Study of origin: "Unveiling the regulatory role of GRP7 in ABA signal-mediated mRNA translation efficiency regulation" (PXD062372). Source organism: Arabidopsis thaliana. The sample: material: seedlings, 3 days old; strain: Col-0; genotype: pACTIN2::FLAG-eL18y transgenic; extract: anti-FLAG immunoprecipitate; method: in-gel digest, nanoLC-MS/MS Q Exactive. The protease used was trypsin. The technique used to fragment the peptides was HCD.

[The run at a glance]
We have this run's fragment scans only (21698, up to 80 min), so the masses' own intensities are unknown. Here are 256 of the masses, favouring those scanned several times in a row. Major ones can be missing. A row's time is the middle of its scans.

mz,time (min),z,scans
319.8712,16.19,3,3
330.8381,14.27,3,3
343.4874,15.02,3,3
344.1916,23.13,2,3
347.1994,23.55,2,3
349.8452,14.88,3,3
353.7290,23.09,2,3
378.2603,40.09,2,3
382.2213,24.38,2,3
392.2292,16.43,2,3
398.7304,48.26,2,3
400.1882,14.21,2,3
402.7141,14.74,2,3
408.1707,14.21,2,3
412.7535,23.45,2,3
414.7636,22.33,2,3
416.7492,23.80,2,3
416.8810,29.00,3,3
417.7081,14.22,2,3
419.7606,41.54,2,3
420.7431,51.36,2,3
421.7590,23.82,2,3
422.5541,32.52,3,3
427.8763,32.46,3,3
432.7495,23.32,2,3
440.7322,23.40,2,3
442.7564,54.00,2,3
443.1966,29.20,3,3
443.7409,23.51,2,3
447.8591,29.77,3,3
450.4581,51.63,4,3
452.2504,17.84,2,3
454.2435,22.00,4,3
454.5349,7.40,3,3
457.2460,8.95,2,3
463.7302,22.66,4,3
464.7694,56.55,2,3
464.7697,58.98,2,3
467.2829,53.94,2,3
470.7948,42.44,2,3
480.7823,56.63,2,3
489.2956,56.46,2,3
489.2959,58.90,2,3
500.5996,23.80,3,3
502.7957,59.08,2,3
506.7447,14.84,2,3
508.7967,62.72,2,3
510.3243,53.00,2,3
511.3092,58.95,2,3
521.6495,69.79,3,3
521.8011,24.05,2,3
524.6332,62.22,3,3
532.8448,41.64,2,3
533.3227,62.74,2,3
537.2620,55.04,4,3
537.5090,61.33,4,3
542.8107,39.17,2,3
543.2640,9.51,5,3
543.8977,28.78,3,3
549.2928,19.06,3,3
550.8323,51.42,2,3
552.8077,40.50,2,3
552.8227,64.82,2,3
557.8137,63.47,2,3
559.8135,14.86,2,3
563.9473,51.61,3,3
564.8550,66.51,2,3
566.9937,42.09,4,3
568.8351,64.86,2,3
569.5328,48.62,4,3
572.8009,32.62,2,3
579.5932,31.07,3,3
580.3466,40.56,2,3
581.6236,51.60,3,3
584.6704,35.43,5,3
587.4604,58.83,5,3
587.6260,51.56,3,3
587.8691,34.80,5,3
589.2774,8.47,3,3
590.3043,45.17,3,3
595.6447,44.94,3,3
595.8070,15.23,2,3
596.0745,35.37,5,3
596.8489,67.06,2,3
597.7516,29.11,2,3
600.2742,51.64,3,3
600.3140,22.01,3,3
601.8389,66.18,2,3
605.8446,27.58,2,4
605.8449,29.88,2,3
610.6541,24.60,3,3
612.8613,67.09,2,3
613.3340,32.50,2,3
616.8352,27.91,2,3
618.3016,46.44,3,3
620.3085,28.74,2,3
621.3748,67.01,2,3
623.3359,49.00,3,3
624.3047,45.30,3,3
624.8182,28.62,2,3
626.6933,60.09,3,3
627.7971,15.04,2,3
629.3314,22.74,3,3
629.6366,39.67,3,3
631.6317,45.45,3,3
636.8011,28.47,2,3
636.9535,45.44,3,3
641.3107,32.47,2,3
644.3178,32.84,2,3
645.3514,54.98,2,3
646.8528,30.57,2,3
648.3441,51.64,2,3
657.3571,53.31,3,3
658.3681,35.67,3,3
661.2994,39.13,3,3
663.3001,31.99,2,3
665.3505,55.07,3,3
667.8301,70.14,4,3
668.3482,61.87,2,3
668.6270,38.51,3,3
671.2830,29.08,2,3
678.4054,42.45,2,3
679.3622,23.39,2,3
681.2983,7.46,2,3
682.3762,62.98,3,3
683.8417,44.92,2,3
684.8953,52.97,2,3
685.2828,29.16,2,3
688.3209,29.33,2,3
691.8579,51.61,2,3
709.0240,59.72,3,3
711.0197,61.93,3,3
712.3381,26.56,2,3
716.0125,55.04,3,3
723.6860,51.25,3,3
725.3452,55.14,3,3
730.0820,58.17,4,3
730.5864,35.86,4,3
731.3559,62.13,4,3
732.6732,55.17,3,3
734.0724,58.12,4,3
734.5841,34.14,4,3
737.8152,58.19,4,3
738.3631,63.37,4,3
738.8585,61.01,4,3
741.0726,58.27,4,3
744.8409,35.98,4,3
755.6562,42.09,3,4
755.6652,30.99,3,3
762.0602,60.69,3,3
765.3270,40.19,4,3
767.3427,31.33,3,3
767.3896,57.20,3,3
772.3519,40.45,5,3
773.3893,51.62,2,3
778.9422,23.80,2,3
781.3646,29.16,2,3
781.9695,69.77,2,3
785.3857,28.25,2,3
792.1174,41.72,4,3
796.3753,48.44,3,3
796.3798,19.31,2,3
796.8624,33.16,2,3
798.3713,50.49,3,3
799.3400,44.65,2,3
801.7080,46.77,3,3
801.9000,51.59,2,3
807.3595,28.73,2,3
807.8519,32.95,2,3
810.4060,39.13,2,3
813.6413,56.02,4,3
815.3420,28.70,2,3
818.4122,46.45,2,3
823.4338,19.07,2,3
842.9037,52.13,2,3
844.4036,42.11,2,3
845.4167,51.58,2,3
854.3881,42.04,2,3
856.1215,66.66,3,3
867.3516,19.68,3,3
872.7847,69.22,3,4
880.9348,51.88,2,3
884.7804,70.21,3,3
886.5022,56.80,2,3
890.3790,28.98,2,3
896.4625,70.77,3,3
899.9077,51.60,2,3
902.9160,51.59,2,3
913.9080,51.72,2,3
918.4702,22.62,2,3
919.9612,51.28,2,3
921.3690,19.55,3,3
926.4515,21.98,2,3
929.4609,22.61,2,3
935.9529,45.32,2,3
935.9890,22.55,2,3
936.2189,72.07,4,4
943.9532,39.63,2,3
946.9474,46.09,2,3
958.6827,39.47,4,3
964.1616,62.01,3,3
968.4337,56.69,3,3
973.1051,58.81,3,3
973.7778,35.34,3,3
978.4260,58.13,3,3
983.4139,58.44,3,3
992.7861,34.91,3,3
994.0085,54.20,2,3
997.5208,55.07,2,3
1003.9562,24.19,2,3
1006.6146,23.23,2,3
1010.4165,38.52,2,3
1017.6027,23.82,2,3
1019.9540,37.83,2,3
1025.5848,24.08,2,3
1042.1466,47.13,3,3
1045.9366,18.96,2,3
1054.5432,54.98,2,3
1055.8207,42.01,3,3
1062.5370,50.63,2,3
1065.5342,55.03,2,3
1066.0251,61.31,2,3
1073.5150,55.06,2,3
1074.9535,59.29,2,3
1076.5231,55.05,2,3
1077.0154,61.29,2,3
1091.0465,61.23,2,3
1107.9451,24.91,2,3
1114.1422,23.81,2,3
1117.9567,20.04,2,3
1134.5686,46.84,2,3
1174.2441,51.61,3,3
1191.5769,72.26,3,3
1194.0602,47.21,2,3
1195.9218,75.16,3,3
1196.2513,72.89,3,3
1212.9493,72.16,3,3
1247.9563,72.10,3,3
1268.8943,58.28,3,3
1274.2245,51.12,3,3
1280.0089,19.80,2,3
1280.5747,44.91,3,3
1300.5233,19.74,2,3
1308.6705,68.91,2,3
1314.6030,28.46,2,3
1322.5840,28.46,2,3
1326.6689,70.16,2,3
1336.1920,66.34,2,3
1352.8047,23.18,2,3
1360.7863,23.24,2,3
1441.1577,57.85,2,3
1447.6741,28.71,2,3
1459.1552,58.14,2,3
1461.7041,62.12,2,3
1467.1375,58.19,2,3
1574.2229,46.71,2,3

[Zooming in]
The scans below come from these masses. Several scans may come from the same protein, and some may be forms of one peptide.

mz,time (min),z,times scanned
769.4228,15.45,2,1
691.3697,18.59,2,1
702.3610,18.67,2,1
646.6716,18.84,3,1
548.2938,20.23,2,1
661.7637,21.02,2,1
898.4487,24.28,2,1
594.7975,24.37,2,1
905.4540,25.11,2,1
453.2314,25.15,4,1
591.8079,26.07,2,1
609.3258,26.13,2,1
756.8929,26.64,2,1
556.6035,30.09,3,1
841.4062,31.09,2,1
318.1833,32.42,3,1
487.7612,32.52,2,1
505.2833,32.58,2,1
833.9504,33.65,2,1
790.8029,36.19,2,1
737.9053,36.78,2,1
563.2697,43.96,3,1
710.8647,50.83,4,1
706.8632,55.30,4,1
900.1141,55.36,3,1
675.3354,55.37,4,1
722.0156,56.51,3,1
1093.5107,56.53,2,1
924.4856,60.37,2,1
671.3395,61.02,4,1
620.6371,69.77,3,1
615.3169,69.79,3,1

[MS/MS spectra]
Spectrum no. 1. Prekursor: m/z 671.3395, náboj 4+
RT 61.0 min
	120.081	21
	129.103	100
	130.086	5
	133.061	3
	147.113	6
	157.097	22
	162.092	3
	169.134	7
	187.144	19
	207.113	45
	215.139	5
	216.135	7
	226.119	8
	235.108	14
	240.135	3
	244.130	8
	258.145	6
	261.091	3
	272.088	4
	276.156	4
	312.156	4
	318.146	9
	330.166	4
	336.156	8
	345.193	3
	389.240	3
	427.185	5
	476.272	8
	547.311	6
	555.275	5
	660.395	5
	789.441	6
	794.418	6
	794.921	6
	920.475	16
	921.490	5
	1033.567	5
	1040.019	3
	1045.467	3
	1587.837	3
Explained peaks: y1 +K (147.113), y2 +E (276.156), y3 +L (389.240), y4 +S (476.272), y5 +A (547.311), y6 +I (660.395), y7 +E (789.441), y8 +M (920.475), y9 +I (1033.567), y14 (1587.837), y14^2+ (794.418), b2 +GV (157.097), b3 +S (244.130), y1-NH3 (130.086), y2-H2O (258.145), b3-H2O (226.119), a2 (129.103), a3 (216.135), internal TI-CO (187.144), internal SF-CO (207.113), internal TI (215.139), internal SF (235.108), internal ME (261.091), internal PVD (312.156), internal SFT-H2O (318.146), internal TID (330.166), internal SFT (336.156), internal PVDD (427.185), internal PVDDK (555.275), immonium F (120.081), y14^2+ 13C (794.921)
Peptide: GVSFTIDC(cam)SKPVDDKIMEIASLEK
Reliability: confident, 99%
Runners-up: -
Source protein: Large ribosomal subunit protein eL22z (RPL22B, Q9M9W1) (or a close relative)

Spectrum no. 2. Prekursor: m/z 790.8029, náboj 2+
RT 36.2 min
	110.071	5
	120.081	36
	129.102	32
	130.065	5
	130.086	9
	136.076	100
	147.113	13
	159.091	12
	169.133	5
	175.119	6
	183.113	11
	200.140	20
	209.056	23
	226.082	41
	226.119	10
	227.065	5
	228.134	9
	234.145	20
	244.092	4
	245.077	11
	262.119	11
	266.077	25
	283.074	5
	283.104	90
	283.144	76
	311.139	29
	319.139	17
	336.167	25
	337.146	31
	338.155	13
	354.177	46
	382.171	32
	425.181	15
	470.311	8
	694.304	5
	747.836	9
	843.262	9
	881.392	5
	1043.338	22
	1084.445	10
Explained peaks: y7 (843.262), y9 +AE (1043.338), b2 +YF (311.139), b3 +N (425.181), y2-H2O (245.077), a2 (283.144), immonium F (120.081), immonium Y (136.076)
Peptide: YFNIAENEGEEED + a sodium ion in place of a proton (+21.982 Da) (site open)
Reliability: tentative, 40%
Runners-up: something else [tentative, 60%]
Source protein: Large ribosomal subunit protein eL22z (RPL22B, Q9M9W1), if the peptide is right

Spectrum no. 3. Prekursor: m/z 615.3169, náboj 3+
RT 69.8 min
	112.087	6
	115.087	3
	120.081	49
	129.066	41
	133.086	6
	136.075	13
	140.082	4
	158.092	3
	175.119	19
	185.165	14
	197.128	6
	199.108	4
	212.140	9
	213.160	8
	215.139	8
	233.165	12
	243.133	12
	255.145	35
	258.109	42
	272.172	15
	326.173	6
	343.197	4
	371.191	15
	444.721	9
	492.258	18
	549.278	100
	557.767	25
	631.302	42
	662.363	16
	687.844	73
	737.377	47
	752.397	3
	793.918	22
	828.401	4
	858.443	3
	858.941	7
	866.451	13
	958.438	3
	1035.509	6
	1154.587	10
Explained peaks: y1 +R (175.119), y2 +P (272.172), y4 +GY (492.258), y5 +G (549.278), y6 +I (662.363), y8 +GF (866.451), y10^2+ +PE(na) (557.767), y11^2+ +F (631.302), y12^2+ +L (687.844), y13^2+ +V (737.377), y14^2+ +L (793.918), y15^2+ +E (858.443), b2 +GA (129.066), b3 +E (258.109), b4 +L (371.191), b10 (1035.509), y1-NH3 (158.092), y2-NH3 (255.145), a4 (343.197), internal LV-CO (185.165), internal LV (213.160), internal EL-CO (215.139), internal EL (243.133), immonium R-NH3 (112.087), immonium F (120.081), immonium Y (136.075)
Peptide: GAELVLFPEGFIGGYPR and a sodium ion in place of a proton (+21.982 Da), position not fixed by the fragments
Reliability: fairly confident, 90%
Runners-up: -
Source protein: Nitrilase 1 (NIT1, P32961)

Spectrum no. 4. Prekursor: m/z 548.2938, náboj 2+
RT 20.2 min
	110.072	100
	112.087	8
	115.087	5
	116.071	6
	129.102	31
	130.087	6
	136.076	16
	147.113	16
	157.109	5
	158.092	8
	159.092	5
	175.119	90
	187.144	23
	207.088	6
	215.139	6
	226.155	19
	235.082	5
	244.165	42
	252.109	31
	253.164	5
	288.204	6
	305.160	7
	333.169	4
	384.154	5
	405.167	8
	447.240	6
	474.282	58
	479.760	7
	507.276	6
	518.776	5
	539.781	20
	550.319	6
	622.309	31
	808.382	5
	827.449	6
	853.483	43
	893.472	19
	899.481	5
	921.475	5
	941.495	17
Explained peaks: y1 +R (175.119), y2 +L (288.204), y3 +W (474.282), y7^2+ (479.760), b2 +HN (252.109), b4 +VR (507.276), b5 +D (622.309), b6 +W (808.382), b7 +L (921.475), y1-H2O (157.109), y1-NH3 (158.092), y6-NH3 (827.449), y7-NH3 (941.495), b2-NH3 (235.082), b3-H2O (333.169), a7 (893.472), prec-NH3^2+ (539.781), immonium H (110.072), immonium R-NH3 (112.087), immonium W (159.092)
Peptide: HNVRDWLR
Reliability: confident, 99%
Runners-up: -
Source protein: Large ribosomal subunit protein eL22z (RPL22B, Q9M9W1) (or a close relative)

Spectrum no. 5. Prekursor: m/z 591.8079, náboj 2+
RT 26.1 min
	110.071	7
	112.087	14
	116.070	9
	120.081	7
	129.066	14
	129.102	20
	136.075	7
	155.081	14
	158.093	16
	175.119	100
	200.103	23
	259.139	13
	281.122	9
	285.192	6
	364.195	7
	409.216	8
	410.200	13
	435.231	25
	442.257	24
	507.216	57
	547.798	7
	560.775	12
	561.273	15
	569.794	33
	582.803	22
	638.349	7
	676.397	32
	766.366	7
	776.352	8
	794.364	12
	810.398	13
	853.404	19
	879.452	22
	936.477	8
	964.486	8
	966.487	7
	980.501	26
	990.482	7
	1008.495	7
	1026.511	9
Explained peaks: y1 +R (175.119), y6 (676.397), b2 +AG (129.066), b3 +A (200.103), b6 +LGD(na) (507.216), b9 +SVT (794.364), b11 +IT (1008.495), y1-NH3 (158.093), y2-NH3 (259.139), y8-NH3 (853.404), y9-NH3 (966.487), b9-H2O (776.352), b11-H2O (990.482), a9 (766.366), a11 (980.501), prec-H2O^2+ (582.803), immonium R-NH3 (112.087)
Peptide: AGALGDSVTITR plus a sodium ion in place of a proton (+21.982 Da), site not determined
Reliability: tentative, 40%
Runners-up: something else [tentative, 60%]
Source protein: Large ribosomal subunit protein eL22z (RPL22B, Q9M9W1), if the peptide is right

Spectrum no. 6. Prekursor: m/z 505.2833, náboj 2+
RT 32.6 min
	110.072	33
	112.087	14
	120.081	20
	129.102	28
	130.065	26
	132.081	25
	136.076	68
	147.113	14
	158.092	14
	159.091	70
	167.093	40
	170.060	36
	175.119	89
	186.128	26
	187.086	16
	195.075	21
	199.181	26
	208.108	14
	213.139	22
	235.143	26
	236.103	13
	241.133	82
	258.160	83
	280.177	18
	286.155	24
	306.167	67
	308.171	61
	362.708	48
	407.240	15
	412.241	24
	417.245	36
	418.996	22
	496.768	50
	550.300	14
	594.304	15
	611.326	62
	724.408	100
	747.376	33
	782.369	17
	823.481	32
Explained peaks: y1 +R (175.119), y3 +IE (417.245), y4 +H(cam) (611.326), y4^2+ (306.167), y5 +I (724.408), y5^2+ (362.708), y6 +V (823.481), y6^2+ (412.241), b2 +WV (286.155), y1-NH3 (158.092), y4-NH3 (594.304), a2 (258.160), prec-NH3^2+ (496.768), internal IH(cam)-CO (280.177), internal IH(cam) (308.171), internal VIH(cam) (407.240), internal IH(cam)IE (550.300), immonium H (110.072), immonium R-NH3 (112.087), immonium W (159.091)
Peptide: WVIH(cam)IER
Reliability: fairly confident, 90%
Runners-up: -
Source protein: Large ribosomal subunit protein uL24z (RPL26A, P51414) (or a close relative)

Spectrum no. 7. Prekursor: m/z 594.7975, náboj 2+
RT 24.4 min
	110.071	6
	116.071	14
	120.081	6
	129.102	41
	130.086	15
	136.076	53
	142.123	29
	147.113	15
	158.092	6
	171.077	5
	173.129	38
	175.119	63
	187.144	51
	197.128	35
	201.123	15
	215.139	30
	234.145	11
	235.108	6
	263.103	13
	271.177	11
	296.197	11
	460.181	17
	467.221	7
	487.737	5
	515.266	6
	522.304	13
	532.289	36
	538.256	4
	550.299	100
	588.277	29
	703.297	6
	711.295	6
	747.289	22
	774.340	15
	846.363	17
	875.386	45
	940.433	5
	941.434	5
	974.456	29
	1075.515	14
Explained peaks: y1 +K (147.113), y2 +S (234.145), y6 (703.297), y7 +A (774.340), y8 +T (875.386), y9 +V (974.456), y9^2+ (487.737), y10^2+ +T (538.256), b2 +IT (215.139), y1-H2O (129.102), y1-NH3 (130.086), b2-H2O (197.128), b3-H2O (296.197), a2 (187.144), immonium F (120.081)
Peptide: ITVTADGQFSK with a sodium ion in place of a proton (+21.982 Da) (unlocalised)
Reliability: fairly confident, 90%
Runners-up: -
Source protein: Large ribosomal subunit protein eL22z (RPL22B, Q9M9W1) (or a close relative)

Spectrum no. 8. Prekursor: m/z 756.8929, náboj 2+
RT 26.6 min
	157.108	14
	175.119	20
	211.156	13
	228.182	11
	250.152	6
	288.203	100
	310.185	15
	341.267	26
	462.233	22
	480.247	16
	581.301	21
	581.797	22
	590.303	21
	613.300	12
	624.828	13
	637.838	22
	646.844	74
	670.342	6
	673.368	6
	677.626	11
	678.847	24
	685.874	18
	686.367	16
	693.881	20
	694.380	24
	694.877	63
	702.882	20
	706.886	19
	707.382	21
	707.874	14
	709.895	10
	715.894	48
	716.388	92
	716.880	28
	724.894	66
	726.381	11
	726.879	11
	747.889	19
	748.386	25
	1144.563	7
Explained peaks: y1 +R (175.119), y2 +L (288.203), y5 +STD(na) (613.300), y6 +L (726.381), y12^2+ (678.847), y1-H2O (157.108), y12-CH4SO^2+ (646.844), y12-NH3^2+ (670.342), a2 (228.182), a3 (341.267), prec-CH4SO^2+ (724.894), prec-H2O^2+ (747.889), prec-NH3^2+ (748.386)
Peptide: RVIM(ox)SSPLSTDLR + a sodium ion in place of a proton (+21.982 Da) (site open)
Reliability: tentative, 40%
Runners-up: something else [tentative, 60%]
Source protein: Large ribosomal subunit protein uL24z (RPL26A, P51414), if the peptide is right

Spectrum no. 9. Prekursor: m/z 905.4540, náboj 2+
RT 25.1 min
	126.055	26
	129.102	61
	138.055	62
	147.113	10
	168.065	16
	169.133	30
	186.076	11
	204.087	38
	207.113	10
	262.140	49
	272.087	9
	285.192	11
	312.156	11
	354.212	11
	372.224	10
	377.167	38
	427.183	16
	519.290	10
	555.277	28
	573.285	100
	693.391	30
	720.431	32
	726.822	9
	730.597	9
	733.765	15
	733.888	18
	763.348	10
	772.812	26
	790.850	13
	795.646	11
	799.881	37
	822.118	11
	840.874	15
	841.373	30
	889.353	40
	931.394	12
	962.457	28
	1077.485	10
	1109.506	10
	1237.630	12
Explained peaks: y1 +K (147.113), y2 +D (262.140), y3 +D (377.167), y5 +PV (573.285), y8 +C(cam)SK(me) (962.457), y9 +D (1077.485), b3 +KGV (285.192), b4 +S (372.224), b5 +F (519.290), b11 (1237.630), y1-H2O (129.102), y5-H2O (555.277), b4-H2O (354.212), internal PVD (312.156), internal PVDD (427.183)
Peptide: KGVSFTIDC(cam)SK(me)PVDDK
Reliability: fairly confident, 90%
Runners-up: -
Source protein: Large ribosomal subunit protein eL22z (RPL22B, Q9M9W1) (or a close relative)

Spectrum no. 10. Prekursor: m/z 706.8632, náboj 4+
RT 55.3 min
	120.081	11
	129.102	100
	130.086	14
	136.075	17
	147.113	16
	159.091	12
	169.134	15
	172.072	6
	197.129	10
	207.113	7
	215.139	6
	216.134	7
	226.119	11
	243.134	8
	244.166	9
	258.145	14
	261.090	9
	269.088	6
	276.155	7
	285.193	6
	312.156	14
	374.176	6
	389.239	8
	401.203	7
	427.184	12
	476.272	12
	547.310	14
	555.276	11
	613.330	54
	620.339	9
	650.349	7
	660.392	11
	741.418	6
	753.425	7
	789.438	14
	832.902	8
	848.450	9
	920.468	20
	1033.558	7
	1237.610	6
Explained peaks: y1 +K (147.113), y2 +E (276.155), y3 +L (389.239), y4 +S (476.272), y5 +A (547.310), y6 +I (660.392), y7 +E (789.438), y8 +M (920.468), y9 +I (1033.558), b3 +KGV (285.193), b6 +SFT (620.339), b8 +ID (848.450), b10^2+ +C(pam)S (555.276), b11 +K (1237.610), y1-H2O (129.102), y1-NH3 (130.086), y2-H2O (258.145), internal PVD (312.156), internal IME (374.176), internal EIAS (401.203), internal PVDD (427.184), immonium F (120.081)
Peptide: KGVSFTIDC(pam)SKPVDDKIMEIASLEK
Reliability: doubtful, 35%
Runners-up: something else [leaning, 65%]
Source protein: Large ribosomal subunit protein eL22z (RPL22B, Q9M9W1) (or a close relative), if the peptide is right

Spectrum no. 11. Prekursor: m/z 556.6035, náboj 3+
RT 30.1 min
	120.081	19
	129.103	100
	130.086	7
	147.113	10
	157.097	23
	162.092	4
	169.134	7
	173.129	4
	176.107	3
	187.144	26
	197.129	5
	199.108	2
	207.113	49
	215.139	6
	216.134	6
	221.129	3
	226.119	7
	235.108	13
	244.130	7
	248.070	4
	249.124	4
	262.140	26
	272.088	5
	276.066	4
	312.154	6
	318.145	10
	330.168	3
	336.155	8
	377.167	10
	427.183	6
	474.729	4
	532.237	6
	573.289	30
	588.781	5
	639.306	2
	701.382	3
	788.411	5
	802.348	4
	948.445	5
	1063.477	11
Relative to scan 1, the neutral mass is about 1014.54 Da lighter. Shared peaks include that scan's b2, b3 and y1. Shifted by that mass: that scan's y14 to 573.289 (y5 here).
Explained peaks: y1 +K (147.113), y2 +D (262.140), y3 +D (377.167), y5 +PV (573.289), y6 +K (701.382), y7 +S (788.411), y8 +C(cam) (948.445), y8^2+ (474.729), y9 +D (1063.477), y9^2+ (532.237), y10^2+ +I (588.781), y11^2+ +T (639.306), b2 +GV (157.097), b3 +S (244.130), y1-NH3 (130.086), b3-H2O (226.119), a2 (129.103), a3 (216.134), internal PV-CO (169.134), internal TI-CO (187.144), internal PV (197.129), internal SF-CO (207.113), internal TI (215.139), internal FT-CO (221.129), internal SF (235.108), internal C(cam)S (248.070), internal FT (249.124), internal DC(cam) (276.066), internal PVD (312.154), internal SFT-H2O (318.145), internal TID (330.168), internal SFT (336.155), internal PVDD (427.183), immonium F (120.081)
Peptide: GVSFTIDC(cam)SKPVDDK
Reliability: confident, 99%
Runners-up: -
Source protein: Large ribosomal subunit protein eL22z (RPL22B, Q9M9W1) (or a close relative)

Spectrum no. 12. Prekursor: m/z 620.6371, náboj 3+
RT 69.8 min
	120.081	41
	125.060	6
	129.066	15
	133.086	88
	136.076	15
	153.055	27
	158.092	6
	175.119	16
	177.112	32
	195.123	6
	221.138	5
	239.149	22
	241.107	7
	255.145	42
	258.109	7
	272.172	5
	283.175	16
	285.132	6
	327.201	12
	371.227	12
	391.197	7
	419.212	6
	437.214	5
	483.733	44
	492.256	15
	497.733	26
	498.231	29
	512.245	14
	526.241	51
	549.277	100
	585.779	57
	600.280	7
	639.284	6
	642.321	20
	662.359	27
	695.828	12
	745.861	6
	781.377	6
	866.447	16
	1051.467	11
Compared with scan 3, the neutral mass is about 15.96 Da heavier. Shared peaks include scan 3's b2, b3, y1, y2, y4, y5, y6 and y8. Shifted by that mass, divided by the ion's charge: that scan's b10 to 1051.467, y11^2+ to 639.284, y12^2+ to 695.828.
Explained peaks: y1 +R (175.119), y2 +P (272.172), y4 +GY (492.256), y5 +G (549.277), y6 +I (662.359), y8 +GF (866.447), y11^2+ +FPE(ca) (639.284), y12^2+ +L (695.828), b2 +GA (129.066), b3 +E (258.109), b10 (1051.467), y1-NH3 (158.092), y2-NH3 (255.145), internal IGGY (391.197), immonium F (120.081), immonium Y (136.076)
Peptide: GAELVLFPEGFIGGYPR with a calcium ion in place of two protons (+37.947 Da) (unlocalised)
Reliability: fairly confident, 90%
Runners-up: -
Source protein: Nitrilase 1 (NIT1, P32961)

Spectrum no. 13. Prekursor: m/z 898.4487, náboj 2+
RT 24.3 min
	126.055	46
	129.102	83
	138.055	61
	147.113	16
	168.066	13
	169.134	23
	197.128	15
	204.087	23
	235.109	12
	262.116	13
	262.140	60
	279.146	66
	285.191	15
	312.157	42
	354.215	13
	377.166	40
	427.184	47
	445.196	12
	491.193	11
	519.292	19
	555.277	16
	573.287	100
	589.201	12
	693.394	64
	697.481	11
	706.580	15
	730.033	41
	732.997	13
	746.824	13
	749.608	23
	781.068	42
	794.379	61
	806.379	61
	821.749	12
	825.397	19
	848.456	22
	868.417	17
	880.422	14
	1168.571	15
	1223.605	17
Compared with scan 9, the neutral mass is about 14.01 Da lighter. Shared peaks include scan 9's b3, b5, y1, y2, y3 and y5. Shifted by that mass: that scan's b11 to 1223.605.
Explained peaks: y1 +K (147.113), y2 +D (262.140), y3 +D (377.166), y5 +PV (573.287), b3 +KGV (285.191), b5 +SF (519.292), b8 +TID (848.456), b11 +C(cam)SK (1223.605), b15^2+ (825.397), y1-H2O (129.102), y5-H2O (555.277), b4-H2O (354.215), internal PVD (312.157), internal PVDD (427.184), internal DC(cam)SK (491.193)
Peptide: KGVSFTIDC(cam)SKPVDDK
Reliability: fairly confident, 90%
Runners-up: -
Source protein: Large ribosomal subunit protein eL22z (RPL22B, Q9M9W1) (or a close relative)

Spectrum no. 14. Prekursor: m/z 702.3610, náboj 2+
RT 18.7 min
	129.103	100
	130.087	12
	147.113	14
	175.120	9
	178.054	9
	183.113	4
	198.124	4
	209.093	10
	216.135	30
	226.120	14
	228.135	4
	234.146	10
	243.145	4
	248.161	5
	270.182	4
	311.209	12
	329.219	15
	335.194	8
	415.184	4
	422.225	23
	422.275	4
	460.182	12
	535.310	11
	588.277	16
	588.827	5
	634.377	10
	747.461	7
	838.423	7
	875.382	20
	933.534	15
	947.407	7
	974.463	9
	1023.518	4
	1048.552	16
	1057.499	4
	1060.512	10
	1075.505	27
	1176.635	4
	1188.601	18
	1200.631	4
Relative to scan 7, the neutral mass is about 215.13 Da heavier. Recurring here: scan 7's y1, y2, y8 and y9.
Explained peaks: y1 +K (147.113), y2 +S (234.146), y8 (875.382), y9 +V (974.463), y10 +T (1075.505), y11 +I (1188.601), b2 +SK (216.135), b3 +I (329.219), b8 (838.423), b10 +GQ (1023.518), y1-H2O (129.103), y1-NH3 (130.087), y10-H2O (1057.499), b2-H2O (198.124), b3-H2O (311.209)
Peptide: SKITVTADGQFSK + a sodium ion in place of a proton (+21.982 Da) (site open)
Reliability: fairly confident, 90%
Runners-up: -
Source protein: Large ribosomal subunit protein eL22z (RPL22B, Q9M9W1) (or a close relative)

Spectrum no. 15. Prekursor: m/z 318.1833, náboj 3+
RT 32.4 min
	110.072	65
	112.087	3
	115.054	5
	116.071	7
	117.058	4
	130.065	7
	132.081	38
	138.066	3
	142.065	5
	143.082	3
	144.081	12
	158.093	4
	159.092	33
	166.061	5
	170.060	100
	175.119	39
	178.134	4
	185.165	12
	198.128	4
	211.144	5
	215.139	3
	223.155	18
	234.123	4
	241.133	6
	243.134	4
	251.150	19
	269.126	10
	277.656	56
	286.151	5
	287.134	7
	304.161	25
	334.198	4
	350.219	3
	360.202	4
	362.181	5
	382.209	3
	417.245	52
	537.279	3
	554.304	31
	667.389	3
Relative to scan 6, the neutral mass is about 57.02 Da lighter. Shared peaks include scan 6's y1 and y3. Moved by the same mass, divided by the ion's charge: scan 6's y4 to 554.304, y4^2+ to 277.656, y5 to 667.389, y5^2+ to 334.198.
Explained peaks: y1 +R (175.119), y2 +E (304.161), y3 +I (417.245), y4 +H (554.304), y4^2+ (277.656), y5 +I (667.389), y5^2+ (334.198), y1-NH3 (158.093), y2-H2O (286.151), y2-NH3 (287.134), y4-NH3 (537.279), internal IE-CO (215.139), internal IH-CO (223.155), internal IE (243.134), internal IH (251.150), internal VIH (350.219), immonium H (110.072), immonium R-NH3 (112.087), immonium W (159.092)
Peptide: WVIHIER
Reliability: confident, 99%
Runners-up: -
Source protein: Large ribosomal subunit protein uL24z (RPL26A, P51414) (or a close relative)

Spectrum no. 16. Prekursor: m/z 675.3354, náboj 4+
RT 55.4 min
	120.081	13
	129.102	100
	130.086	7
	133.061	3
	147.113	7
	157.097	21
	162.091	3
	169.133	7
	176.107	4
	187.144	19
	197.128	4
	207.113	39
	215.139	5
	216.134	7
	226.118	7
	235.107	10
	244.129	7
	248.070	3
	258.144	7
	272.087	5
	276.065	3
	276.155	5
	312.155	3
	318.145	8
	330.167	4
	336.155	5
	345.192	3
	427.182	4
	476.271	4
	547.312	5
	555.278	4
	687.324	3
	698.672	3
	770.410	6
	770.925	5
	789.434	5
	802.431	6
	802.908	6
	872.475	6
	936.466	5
Compared with scan 1, the neutral mass is about 15.98 Da heavier. Shared peaks include scan 1's b2, b3, y1, y2, y4, y5 and y7. Moved by the same mass: that scan's y8 to 936.466.
Explained peaks: y1 +K (147.113), y2 +E (276.155), y4 +SL (476.271), y5 +A (547.312), y7 +EI (789.434), y8 +M(ox) (936.466), y18^3+ (698.672), b2 +GV (157.097), b3 +S (244.129), y1-NH3 (130.086), y2-H2O (258.144), y8-CH4SO (872.475), b3-H2O (226.118), a2 (129.102), a3 (216.134), internal PV-CO (169.133), internal TI-CO (187.144), internal PV (197.128), internal SF-CO (207.113), internal TI (215.139), internal SF (235.107), internal C(cam)S (248.070), internal DC(cam) (276.065), internal PVD (312.155), internal SFT-H2O (318.145), internal TID (330.167), internal SFT (336.155), internal PVDD (427.182), internal PVDDK (555.278), immonium F (120.081)
Peptide: GVSFTIDC(cam)SKPVDDKIM(ox)EIASLEK
Reliability: fairly confident, 90%
Runners-up: -
Source protein: Large ribosomal subunit protein eL22z (RPL22B, Q9M9W1) (or a close relative)

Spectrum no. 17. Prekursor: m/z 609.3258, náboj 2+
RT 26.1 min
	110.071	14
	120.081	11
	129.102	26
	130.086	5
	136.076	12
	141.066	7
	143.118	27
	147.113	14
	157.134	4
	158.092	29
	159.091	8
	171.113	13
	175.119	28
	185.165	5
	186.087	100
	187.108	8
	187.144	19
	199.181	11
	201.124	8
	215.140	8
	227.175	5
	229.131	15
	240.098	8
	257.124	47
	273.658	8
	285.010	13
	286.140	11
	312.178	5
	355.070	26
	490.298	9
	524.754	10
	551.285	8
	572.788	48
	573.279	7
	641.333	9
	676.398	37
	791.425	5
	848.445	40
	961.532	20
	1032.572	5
Explained peaks: y1 +R (175.119), y4 +TIT (490.298), y6 +SV (676.398), y7 +D (791.425), y8 +G (848.445), y9 +L (961.532), y10 +A (1032.572), b2 +(cam)-AG (186.087), b3 +A (257.124), a2 (158.092), a3 (229.131), internal LG-CO (143.118), internal LG (171.113), internal SV (187.108), internal TI-CO (187.144), internal VT (201.124), internal TI (215.140), internal LGD (286.140)
Peptide: (cam)-AGALGDSVTITR
Reliability: leaning, 70%
Runners-up: something else [doubtful, 30%]
Source protein: Large ribosomal subunit protein eL22z (RPL22B, Q9M9W1), if the peptide is right

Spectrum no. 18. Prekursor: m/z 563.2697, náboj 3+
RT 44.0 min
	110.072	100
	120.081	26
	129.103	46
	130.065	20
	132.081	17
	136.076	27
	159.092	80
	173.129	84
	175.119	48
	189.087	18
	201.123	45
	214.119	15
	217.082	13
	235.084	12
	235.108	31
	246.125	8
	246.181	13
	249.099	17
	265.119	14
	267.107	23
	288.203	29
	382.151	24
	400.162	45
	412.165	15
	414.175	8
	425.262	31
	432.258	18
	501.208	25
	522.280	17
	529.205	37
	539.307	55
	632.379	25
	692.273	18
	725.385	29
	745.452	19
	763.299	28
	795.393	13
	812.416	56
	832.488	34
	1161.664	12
Explained peaks: y1 +R (175.119), y2 +L (288.203), y3 +H (425.262), y4 +N (539.307), y5 +W (725.385), y6 +S (812.416), b3 +DFH (400.162), b4 +E (529.205), b5 +Y (692.273), b6 +A (763.299), b6^2+ (382.151), y4-NH3 (522.280), y6-NH3 (795.393), a2 (235.108), a4 (501.208), internal IS-CO (173.129), internal IS (201.123), internal HE-H2O (249.099), internal HE (267.107), internal FHE (414.175), immonium H (110.072), immonium F (120.081), immonium Y (136.076), immonium W (159.092)
Peptide: DFHEYAISWNHLR
Reliability: confident, 99%
Runners-up: -
Source protein: Probable xyloglucan endotransglucosylase/hydrolase protein 7 (XTH7, Q8LER3)

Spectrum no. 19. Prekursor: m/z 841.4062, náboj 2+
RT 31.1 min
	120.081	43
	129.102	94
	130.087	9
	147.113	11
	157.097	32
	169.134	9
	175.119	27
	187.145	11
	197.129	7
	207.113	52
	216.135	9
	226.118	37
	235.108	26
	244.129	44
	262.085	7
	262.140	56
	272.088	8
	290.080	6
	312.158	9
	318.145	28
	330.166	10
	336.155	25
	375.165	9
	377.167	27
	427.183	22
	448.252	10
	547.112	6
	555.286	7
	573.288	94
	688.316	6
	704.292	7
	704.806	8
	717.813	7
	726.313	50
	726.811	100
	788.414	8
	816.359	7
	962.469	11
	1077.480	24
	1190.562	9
Relative to scan 11, the neutral mass is about 14.01 Da heavier. Recurring here: scan 11's b2, b3, y1, y2, y3, y5 and y7. Shifted by that mass: scan 11's y8 to 962.469, y9 to 1077.480.
Explained peaks: y1 +K (147.113), y2 +D (262.140), y3 +D (377.167), y5 +PV (573.288), y7 +SK (788.414), y8 +C(pam) (962.469), y9 +D (1077.480), y10 +I (1190.562), b2 +GV (157.097), b3 +S (244.129), y1-NH3 (130.087), b3-H2O (226.118), a2 (129.102), a3 (216.135), internal PV-CO (169.134), internal PV (197.129), internal SF-CO (207.113), internal SF (235.108), internal C(pam)S (262.085), internal DC(pam) (290.080), internal PVD (312.158), internal SFT-H2O (318.145), internal TID (330.166), internal SFT (336.155), internal PVDD (427.183), immonium F (120.081)
Peptide: GVSFTIDC(pam)SKPVDDK
Reliability: fairly confident, 90%
Runners-up: -
Source protein: Large ribosomal subunit protein eL22z (RPL22B, Q9M9W1) (or a close relative)

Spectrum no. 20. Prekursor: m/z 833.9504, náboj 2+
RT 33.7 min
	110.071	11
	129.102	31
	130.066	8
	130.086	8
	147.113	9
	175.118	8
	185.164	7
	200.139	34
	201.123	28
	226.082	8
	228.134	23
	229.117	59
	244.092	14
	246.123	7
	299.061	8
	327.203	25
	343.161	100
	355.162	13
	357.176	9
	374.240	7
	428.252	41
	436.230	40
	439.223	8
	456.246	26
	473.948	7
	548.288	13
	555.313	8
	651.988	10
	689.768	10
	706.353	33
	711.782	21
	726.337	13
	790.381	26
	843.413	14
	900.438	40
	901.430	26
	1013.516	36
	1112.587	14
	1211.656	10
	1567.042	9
Explained peaks: y1 +K (147.113), y4 +GGI (374.240), y5 +C(pam) (548.288), y7 +SA (706.353), y8 +H (843.413), y9 +G (900.438), y10 +I (1013.516), y11 +V (1112.587), y12 +V (1211.656), b2 +VE (229.117), b3 +N (343.161), b4 +I (456.246), b5 +V (555.313), y1-H2O (129.102), y1-NH3 (130.086), b4-NH3 (439.223), a2 (201.123), a4 (428.252), internal NI-CO (200.139), internal EN-H2O (226.082), internal NI (228.134), internal EN (244.092), internal NIV (327.203), internal ENI (357.176), immonium H (110.071)
Peptide: VENIVVIGHSAC(pam)GGIK
Reliability: leaning, 75%
Runners-up: something else [doubtful, 25%]
Source protein: Beta carbonic anhydrase 2, chloroplastic (BCA2, P42737) (or a close relative), if the peptide is right

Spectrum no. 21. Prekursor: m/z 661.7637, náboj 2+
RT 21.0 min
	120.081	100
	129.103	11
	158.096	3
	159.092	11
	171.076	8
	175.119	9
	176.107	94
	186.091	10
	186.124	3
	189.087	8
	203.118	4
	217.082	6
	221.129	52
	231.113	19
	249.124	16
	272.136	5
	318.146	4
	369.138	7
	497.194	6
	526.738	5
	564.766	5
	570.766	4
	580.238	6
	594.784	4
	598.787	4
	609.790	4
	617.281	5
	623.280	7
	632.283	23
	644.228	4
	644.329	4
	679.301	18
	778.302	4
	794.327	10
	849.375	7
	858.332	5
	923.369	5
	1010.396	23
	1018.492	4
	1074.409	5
Explained peaks: y3 +NVD(na) (369.138), y4 +Q (497.194), y5 +M(ox) (644.228), y7 +DV (858.332), y9 +SE (1074.409), b2 +FT (249.124), b6 (679.301), y5-CH4SO (580.238), y7-CH4SO (794.327), y8-CH4SO (923.369), b2-H2O (231.113), b3-H2O (318.146), a2 (221.129), internal TS-H2O (171.076), internal TS (189.087), internal SE (217.082), immonium F (120.081)
Peptide: FTSEDVM(ox)QNVD with a sodium ion in place of a proton (+21.982 Da); the site is not settled
Reliability: fairly confident, 90%
Runners-up: -
Source protein: Large ribosomal subunit protein uL24z (RPL26A, P51414)

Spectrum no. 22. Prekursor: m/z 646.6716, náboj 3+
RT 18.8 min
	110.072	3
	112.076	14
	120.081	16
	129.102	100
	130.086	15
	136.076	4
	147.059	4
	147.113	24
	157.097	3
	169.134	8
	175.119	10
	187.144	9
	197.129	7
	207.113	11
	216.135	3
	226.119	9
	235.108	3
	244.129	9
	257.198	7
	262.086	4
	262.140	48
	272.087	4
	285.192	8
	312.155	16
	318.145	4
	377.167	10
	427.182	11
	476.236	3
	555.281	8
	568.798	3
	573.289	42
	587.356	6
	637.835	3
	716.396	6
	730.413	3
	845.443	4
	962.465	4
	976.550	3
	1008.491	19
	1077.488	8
Relative to scan 19, the neutral mass is about 256.20 Da heavier. Recurring here: scan 19's y1, y2, y3, y5, y8 and y9.
Explained peaks: y1 +K (147.113), y2 +D (262.140), y3 +D (377.167), y4 +V (476.236), y5 +P (573.289), y8 +C(pam)SK (962.465), y9 +D (1077.488), b2 +KK (257.198), b2^2+ (129.102), b9 (976.550), y1-NH3 (130.086), y2-H2O (244.129), y5-H2O (555.281), internal GV (157.097), internal PV-CO (169.134), internal PV (197.129), internal SF-CO (207.113), internal SK (216.135), internal SF (235.108), internal C(pam)S (262.086), internal KGV (285.192), internal PVD (312.155), internal PVDD (427.182), immonium F (120.081)
Peptide: KKGVSFTIDC(pam)SKPVDDK
Reliability: leaning, 70%
Runners-up: something else [doubtful, 30%]
Source protein: Large ribosomal subunit protein eL22z (RPL22B, Q9M9W1) (or a close relative), if the peptide is right

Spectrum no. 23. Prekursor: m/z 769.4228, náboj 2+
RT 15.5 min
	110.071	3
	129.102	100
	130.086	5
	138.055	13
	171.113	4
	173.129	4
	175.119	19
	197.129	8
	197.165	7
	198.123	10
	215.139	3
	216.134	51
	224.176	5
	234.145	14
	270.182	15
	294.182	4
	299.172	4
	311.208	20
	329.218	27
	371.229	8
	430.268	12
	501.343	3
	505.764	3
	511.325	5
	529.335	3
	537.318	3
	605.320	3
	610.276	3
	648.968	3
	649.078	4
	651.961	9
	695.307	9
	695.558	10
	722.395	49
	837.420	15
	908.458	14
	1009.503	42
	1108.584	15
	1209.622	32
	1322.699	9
Relative to scan 14, this peptide measures about 134.12 Da heavier. Shared peaks include scan 14's b2 and b3. Moved by the same mass: that scan's y8 to 1009.503 (y9 here), y9 to 1108.584 (y10 here), y10 to 1209.622 (y11 here), y11 to 1322.699 (y12 here).
Explained peaks: y1 +R (175.119), y4 +FSK (537.318), y6 +GQ (722.395), y7 +D (837.420), y8 +A (908.458), y9 +T (1009.503), y10 +V (1108.584), y11 +T (1209.622), y11^2+ (605.320), y12 +I (1322.699), b2 +SK (216.134), b3 +I (329.218), b4 +T (430.268), b5 +V (529.335), b2-H2O (198.123), b3-H2O (311.208), b5-H2O (511.325), a5 (501.343), internal IT-H2O (197.129), internal IT (215.139)
Peptide: SKITVTADGQFSKR
Reliability: confident, 99%
Runners-up: -
Source protein: Large ribosomal subunit protein eL22z (RPL22B, Q9M9W1) (or a close relative)

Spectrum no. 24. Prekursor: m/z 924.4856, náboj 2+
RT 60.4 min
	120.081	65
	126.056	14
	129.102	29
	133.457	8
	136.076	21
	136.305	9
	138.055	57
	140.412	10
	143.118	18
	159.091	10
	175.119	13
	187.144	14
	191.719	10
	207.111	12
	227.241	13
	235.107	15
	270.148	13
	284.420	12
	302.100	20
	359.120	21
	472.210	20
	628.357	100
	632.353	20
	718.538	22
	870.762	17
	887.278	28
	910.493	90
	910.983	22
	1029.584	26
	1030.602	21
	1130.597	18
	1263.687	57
Explained peaks: y1 +R (175.119), y5 (628.357), y9 (1029.584), y11 +SF (1263.687), y11^2+ (632.353), b5 (472.210), a2 (143.118), internal DDA (302.100), immonium F (120.081), immonium W (159.091)
Peptide: GLDDAISFSSVKPIWGR
Reliability: fairly confident, 90%
Runners-up: -
Source protein: hypothetical protein (AT9943_LOCUS16128, A0A7G2EZL9)

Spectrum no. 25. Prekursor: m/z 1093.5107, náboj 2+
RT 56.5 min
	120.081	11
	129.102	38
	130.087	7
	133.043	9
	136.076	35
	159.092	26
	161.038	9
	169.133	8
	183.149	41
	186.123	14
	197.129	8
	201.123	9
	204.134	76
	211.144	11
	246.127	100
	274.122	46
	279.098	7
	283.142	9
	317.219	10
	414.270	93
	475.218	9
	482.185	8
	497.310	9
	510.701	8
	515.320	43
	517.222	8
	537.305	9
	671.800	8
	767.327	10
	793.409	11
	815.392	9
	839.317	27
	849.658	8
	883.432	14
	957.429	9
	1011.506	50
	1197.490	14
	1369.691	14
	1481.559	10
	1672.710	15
Explained peaks: y2 +GK (204.134), y3 +I (317.219), y4 +P (414.270), y5 +T (515.320), y7 +YD(na) (815.392), y9 +PV (1011.506), y13 (1369.691), b2 +C(cam)I (274.122), b4 +WG (517.222), y1-H2O (129.102), y1-NH3 (130.087), y2-H2O (186.123), y5-H2O (497.310), a1 (133.043), a2 (246.127), internal PV-CO (169.133), internal IP-CO (183.149), internal PV (197.129), internal IP (211.144), immonium Y (136.076), immonium W (159.092)
Peptide: C(cam)IWGQGDGSTIPVYDTPIGK, carrying a sodium ion in place of a proton (+21.982 Da) at an undetermined site
Reliability: tentative, 40%
Runners-up: something else [tentative, 60%]
Source protein: Nitrilase 1 (NIT1, P32961) (or a close relative), if the peptide is right

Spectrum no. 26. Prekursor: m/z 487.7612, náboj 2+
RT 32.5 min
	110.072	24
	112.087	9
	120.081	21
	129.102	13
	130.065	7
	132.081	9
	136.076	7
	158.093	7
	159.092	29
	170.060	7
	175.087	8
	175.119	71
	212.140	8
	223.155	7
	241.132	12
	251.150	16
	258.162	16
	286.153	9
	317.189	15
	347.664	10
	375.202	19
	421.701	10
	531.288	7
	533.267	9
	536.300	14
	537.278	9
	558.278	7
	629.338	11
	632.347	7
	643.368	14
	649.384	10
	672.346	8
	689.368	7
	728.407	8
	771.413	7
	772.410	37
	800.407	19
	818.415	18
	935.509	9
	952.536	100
Relative to scan 6, this peptide measures about 35.04 Da lighter. Shared peaks include scan 6's b2 and y1. Shifted by that mass: that scan's y5 to 689.368.
Explained peaks: y1 +R (175.119), y5 (689.368), b2 +WV (286.153), b4 +IH (536.300), b5 +I (649.384), b6 +E(na) (800.407), y1-NH3 (158.093), y4-H2O (558.278), y5-NH3 (672.346), y6-NH3 (771.413), a2 (258.162), a6 (772.410), immonium H (110.072), immonium R-NH3 (112.087), immonium W (159.092)
Peptide: WVIHIER and a sodium ion in place of a proton (+21.982 Da), position not fixed by the fragments
Reliability: fairly confident, 90%
Runners-up: -
Source protein: Large ribosomal subunit protein uL24z (RPL26A, P51414) (or a close relative)

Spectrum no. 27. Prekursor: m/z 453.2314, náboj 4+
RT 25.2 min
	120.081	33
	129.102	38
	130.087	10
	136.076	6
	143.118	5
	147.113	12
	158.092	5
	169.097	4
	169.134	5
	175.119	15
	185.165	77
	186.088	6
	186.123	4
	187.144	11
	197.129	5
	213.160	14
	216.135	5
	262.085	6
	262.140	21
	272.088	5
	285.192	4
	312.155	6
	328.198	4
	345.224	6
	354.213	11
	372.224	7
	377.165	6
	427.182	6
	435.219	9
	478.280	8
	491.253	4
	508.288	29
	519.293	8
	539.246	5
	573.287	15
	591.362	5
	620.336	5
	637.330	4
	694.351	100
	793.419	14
Against scan 13, this peptide measures about 14.01 Da heavier. Shared peaks include scan 13's b3, b5, y1, y2, y3 and y5.
Explained peaks: y1 +K (147.113), y2 +D (262.140), y3 +D (377.165), y5 +PV (573.287), y9^2+ (539.246), b2 +KG (186.123), b3 +V (285.192), b4 +S (372.224), b5 +F (519.293), b6 +T (620.336), y1-H2O (129.102), y1-NH3 (130.087), b2-NH3 (169.097), b4-H2O (354.213), internal PVD (312.155), internal PVDD (427.182), immonium F (120.081)
Peptide: KGVSFTIDC(pam)SKPVDDK
Reliability: leaning, 70%
Runners-up: something else [doubtful, 30%]
Source protein: Large ribosomal subunit protein eL22z (RPL22B, Q9M9W1) (or a close relative), if the peptide is right

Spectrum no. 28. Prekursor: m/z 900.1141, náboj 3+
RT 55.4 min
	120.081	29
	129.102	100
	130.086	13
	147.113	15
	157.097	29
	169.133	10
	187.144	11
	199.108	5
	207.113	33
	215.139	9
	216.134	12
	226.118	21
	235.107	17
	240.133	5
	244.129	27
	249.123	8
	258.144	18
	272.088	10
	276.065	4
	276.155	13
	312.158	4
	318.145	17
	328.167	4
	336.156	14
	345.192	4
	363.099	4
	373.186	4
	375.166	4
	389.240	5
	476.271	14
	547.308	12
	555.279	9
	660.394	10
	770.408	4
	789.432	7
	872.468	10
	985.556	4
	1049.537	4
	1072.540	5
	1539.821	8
Same neutral mass as scan 16, at another charge and at about the same time. Recurring here: that scan's b2, b3, y1, y2, y4, y5 and y7.
Explained peaks: y1 +K (147.113), y2 +E (276.155), y3 +L (389.240), y4 +S (476.271), y5 +A (547.308), y6 +I (660.394), y7 +E (789.432), b2 +GV (157.097), b3 +S (244.129), y1-NH3 (130.086), y2-H2O (258.144), y8-CH4SO (872.468), y9-CH4SO (985.556), y14-CH4SO (1539.821), b3-H2O (226.118), b4-H2O (373.186), a2 (129.102), a3 (216.134), internal TI-CO (187.144), internal SF-CO (207.113), internal TI (215.139), internal SF (235.107), internal FT (249.123), internal DC(cam) (276.065), internal PVD (312.158), internal SFT-H2O (318.145), internal SFT (336.156), internal DC(cam)S (363.099), internal PVDDK (555.279), immonium F (120.081)
Peptide: GVSFTIDC(cam)SKPVDDKIM(ox)EIASLEK
Reliability: fairly confident, 90%
Runners-up: -
Source protein: Large ribosomal subunit protein eL22z (RPL22B, Q9M9W1) (or a close relative)

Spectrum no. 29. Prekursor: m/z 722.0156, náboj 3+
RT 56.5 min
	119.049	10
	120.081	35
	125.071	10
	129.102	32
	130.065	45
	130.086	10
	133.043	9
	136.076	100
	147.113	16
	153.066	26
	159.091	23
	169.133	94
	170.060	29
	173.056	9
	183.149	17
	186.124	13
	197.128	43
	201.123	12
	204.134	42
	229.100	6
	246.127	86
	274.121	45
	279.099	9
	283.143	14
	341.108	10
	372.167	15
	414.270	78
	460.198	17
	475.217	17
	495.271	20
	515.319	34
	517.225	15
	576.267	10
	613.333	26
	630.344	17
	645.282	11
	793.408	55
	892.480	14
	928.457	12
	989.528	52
Explained peaks: y1 +K (147.113), y2 +G (204.134), y4 +PI (414.270), y5 +T (515.319), y6 +D (630.344), y7 +Y (793.408), y8 +V (892.480), y9 +P (989.528), y9^2+ (495.271), b2 +C(cam)I (274.121), b3 +W (460.198), b4 +G (517.225), b5 +Q (645.282), y1-H2O (129.102), y1-NH3 (130.086), y2-H2O (186.124), a1 (133.043), a2 (246.127), internal PV-CO (169.133), internal GD (173.056), internal PV (197.128), internal YD (279.099), internal WGQ (372.167), internal PVYD (475.217), internal PVYDT (576.267), immonium Y (136.076), immonium W (159.091)
Peptide: C(cam)IWGQGDGSTIPVYDTPIGK
Reliability: confident, 99%
Runners-up: -
Source protein: Nitrilase 1 (NIT1, P32961) (or a close relative)

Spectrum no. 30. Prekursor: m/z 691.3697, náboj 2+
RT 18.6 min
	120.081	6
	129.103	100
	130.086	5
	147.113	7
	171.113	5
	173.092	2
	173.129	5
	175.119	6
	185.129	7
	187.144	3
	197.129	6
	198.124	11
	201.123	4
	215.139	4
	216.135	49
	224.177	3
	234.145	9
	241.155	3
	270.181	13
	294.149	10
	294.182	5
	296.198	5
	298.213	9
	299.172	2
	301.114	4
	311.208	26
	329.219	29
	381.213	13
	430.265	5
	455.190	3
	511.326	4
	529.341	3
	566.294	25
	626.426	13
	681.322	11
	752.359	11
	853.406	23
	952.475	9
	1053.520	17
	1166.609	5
Relative to scan 14, this peptide measures about 21.98 Da lighter. Shared peaks include that scan's b2, b3, y1 and y2. Moved by the same mass: scan 14's y8 to 853.406, y9 to 952.475, y10 to 1053.520, y11 to 1166.609.
Explained peaks: y1 +K (147.113), y2 +S (234.145), y3 +F (381.213), y5 +GQ (566.294), y6 +D (681.322), y7 +A (752.359), y8 +T (853.406), y9 +V (952.475), y10 +T (1053.520), y11 +I (1166.609), b2 +SK (216.135), b3 +I (329.219), b4 +T (430.265), y1-H2O (129.103), y1-NH3 (130.086), b2-H2O (198.124), b3-H2O (311.208), b5-H2O (511.326), internal TA (173.092), internal TV-CO (173.129), internal IT-CO (187.144), internal IT-H2O (197.129), internal TV (201.123), internal IT (215.139), internal DGQ (301.114), immonium F (120.081)
Peptide: SKITVTADGQFSK
Reliability: confident, 99%
Runners-up: -
Source protein: Large ribosomal subunit protein eL22z (RPL22B, Q9M9W1) (or a close relative)

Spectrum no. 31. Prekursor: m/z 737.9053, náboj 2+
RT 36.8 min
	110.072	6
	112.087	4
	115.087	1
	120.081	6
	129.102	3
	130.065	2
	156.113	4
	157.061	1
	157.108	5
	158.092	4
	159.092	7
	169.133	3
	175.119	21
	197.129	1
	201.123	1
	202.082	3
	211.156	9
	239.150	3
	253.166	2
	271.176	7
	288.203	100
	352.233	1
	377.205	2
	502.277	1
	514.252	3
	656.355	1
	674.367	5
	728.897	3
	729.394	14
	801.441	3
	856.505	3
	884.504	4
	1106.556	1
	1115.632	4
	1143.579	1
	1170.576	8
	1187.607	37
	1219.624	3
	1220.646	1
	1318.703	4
Explained peaks: y1 +R (175.119), y2 +L (288.203), y7 (801.441), y10 +MSS (1106.556), y11 +I (1219.624), y12 +V (1318.703), b6 (674.367), b8 +PL (884.504), b11 +STD (1187.607), y1-H2O (157.108), y1-NH3 (158.092), y2-NH3 (271.176), b2-NH3 (239.150), b3-NH3 (352.233), b6-H2O (656.355), b7-H2O^2+ (377.205), b11-NH3 (1170.576), a8 (856.505), prec-H2O^2+ (728.897), prec-NH3^2+ (729.394), internal LS (201.123), internal PLSTD (514.252), immonium R-NH3 (112.087)
Peptide: RVIMSSPLSTDLR
Reliability: confident, 99%
Runners-up: -
Source protein: Large ribosomal subunit protein uL24z (RPL26A, P51414)

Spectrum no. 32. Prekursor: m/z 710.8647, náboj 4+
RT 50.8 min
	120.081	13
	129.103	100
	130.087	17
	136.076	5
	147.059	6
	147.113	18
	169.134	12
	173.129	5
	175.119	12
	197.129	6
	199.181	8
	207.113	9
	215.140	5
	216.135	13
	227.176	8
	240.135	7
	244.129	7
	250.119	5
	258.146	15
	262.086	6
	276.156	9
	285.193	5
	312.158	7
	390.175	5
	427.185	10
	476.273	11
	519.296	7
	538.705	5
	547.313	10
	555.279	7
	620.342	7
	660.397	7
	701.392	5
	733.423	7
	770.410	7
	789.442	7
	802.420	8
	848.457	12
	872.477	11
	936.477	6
Relative to scan 28, this peptide measures about 142.11 Da heavier. The peaks in common include that scan's y1, y2, y4, y5, y6 and y7.
Explained peaks: y1 +K (147.113), y2 +E (276.156), y4 +SL (476.273), y5 +A (547.313), y6 +I (660.397), y7 +E (789.442), y8 +M(ox) (936.477), y14^2+ (802.420), b3 +KGV (285.193), b5 +SF (519.296), b6 +T (620.342), b7 +I (733.423), b8 +D (848.457), b10^2+ +C(pam)S (555.279), y1-H2O (129.103), y1-NH3 (130.087), y2-H2O (258.146), y8-CH4SO (872.477), internal GVS (244.129), internal PVD (312.158), internal PVDD (427.185), immonium F (120.081)
Peptide: KGVSFTIDC(pam)SKPVDDKIM(ox)EIASLEK
Reliability: leaning, 70%
Runners-up: something else [doubtful, 30%]
Source protein: Large ribosomal subunit protein eL22z (RPL22B, Q9M9W1) (or a close relative), if the peptide is right

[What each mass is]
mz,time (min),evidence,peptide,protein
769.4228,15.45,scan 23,SKITVTADGQFSKR,RPL22B (or a close relative)
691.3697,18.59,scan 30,SKITVTADGQFSK,RPL22B (or a close relative)
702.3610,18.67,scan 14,SKITVTADGQFSK with a sodium ion in place of a proton (+21.982 Da) (unlocalised),RPL22B (or a close relative)
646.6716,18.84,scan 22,KKGVSFTIDC(pam)SKPVDDK (uncertain),"RPL22B (or a close relative), if the peptide is right"
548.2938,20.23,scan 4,HNVRDWLR,RPL22B (or a close relative)
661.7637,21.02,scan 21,"FTSEDVM(ox)QNVD and a sodium ion in place of a proton (+21.982 Da), position not fixed by the fragments",RPL26A
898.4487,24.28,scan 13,KGVSFTIDC(cam)SKPVDDK,RPL22B (or a close relative)
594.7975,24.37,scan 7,ITVTADGQFSK + a sodium ion in place of a proton (+21.982 Da) (site open),RPL22B (or a close relative)
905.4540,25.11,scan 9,KGVSFTIDC(cam)SK(me)PVDDK,RPL22B (or a close relative)
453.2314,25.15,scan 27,KGVSFTIDC(pam)SKPVDDK (uncertain),"RPL22B (or a close relative), if the peptide is right"
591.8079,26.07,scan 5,"AGALGDSVTITR plus a sodium ion in place of a proton (+21.982 Da), site not determined (only a guess)","RPL22B, if the peptide is right"
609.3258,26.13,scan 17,(cam)-AGALGDSVTITR (uncertain),"RPL22B, if the peptide is right"
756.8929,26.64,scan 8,"RVIM(ox)SSPLSTDLR plus a sodium ion in place of a proton (+21.982 Da), site not determined (only a guess)","RPL26A, if the peptide is right"
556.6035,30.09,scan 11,GVSFTIDC(cam)SKPVDDK,RPL22B (or a close relative)
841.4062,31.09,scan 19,GVSFTIDC(pam)SKPVDDK,RPL22B (or a close relative)
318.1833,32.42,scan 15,WVIHIER,RPL26A (or a close relative)
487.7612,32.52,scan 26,"WVIHIER and a sodium ion in place of a proton (+21.982 Da), position not fixed by the fragments",RPL26A (or a close relative)
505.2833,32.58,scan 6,WVIH(cam)IER,RPL26A (or a close relative)
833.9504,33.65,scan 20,VENIVVIGHSAC(pam)GGIK (uncertain),"BCA2 (or a close relative), if the peptide is right"
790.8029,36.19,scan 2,"YFNIAENEGEEED and a sodium ion in place of a proton (+21.982 Da), position not fixed by the fragments (only a guess)","RPL22B, if the peptide is right"
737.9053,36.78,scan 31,RVIMSSPLSTDLR,RPL26A
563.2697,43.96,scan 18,DFHEYAISWNHLR,XTH7
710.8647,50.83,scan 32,KGVSFTIDC(pam)SKPVDDKIM(ox)EIASLEK (uncertain),"RPL22B (or a close relative), if the peptide is right"
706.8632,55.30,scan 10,KGVSFTIDC(pam)SKPVDDKIMEIASLEK (only a guess),"RPL22B (or a close relative), if the peptide is right"
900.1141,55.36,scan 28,GVSFTIDC(cam)SKPVDDKIM(ox)EIASLEK,RPL22B (or a close relative)
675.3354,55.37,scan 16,GVSFTIDC(cam)SKPVDDKIM(ox)EIASLEK,RPL22B (or a close relative)
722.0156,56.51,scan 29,C(cam)IWGQGDGSTIPVYDTPIGK,NIT1 (or a close relative)
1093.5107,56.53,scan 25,"C(cam)IWGQGDGSTIPVYDTPIGK and a sodium ion in place of a proton (+21.982 Da), position not fixed by the fragments (only a guess)","NIT1 (or a close relative), if the peptide is right"
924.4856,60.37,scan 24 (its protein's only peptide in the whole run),GLDDAISFSSVKPIWGR,hypothetical protein (A0A7G2EZL9) (rests on one peptide)
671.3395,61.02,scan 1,GVSFTIDC(cam)SKPVDDKIMEIASLEK,RPL22B (or a close relative)
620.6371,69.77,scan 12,"GAELVLFPEGFIGGYPR plus a calcium ion in place of two protons (+37.947 Da), site not determined",NIT1
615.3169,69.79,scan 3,"GAELVLFPEGFIGGYPR plus a sodium ion in place of a proton (+21.982 Da), site not determined",NIT1

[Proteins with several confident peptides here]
- Scans 1, 4, 7, 9, 11, 13, 14, 16, 19, 23, 28 and 30: 7 peptides of Large ribosomal subunit protein eL22z (RPL22B, Q9M9W1). These scans cover residues 14-38, 64-77 and 90-97 of its 124 residues. Each could also come from a close relative. Scans 2, 5, 10, 17, 22, 27 and 32 may belong here too.
- Scans 3, 12 and 29: 2 peptides of Nitrilase 1 (NIT1, P32961). These scans cover residues 57-73 and 161-180 of its 346 residues. 1 of the peptides could also come from a close relative. Scan 25 may belong here too.
- Scans 6, 15, 21, 26 and 31: 3 peptides of Large ribosomal subunit protein uL24z (RPL26A, P51414). These scans cover residues 27-39, 77-83 and 136-146 of its 146 residues. 1 of the peptides could also come from a close relative. Scan 8 may belong here too.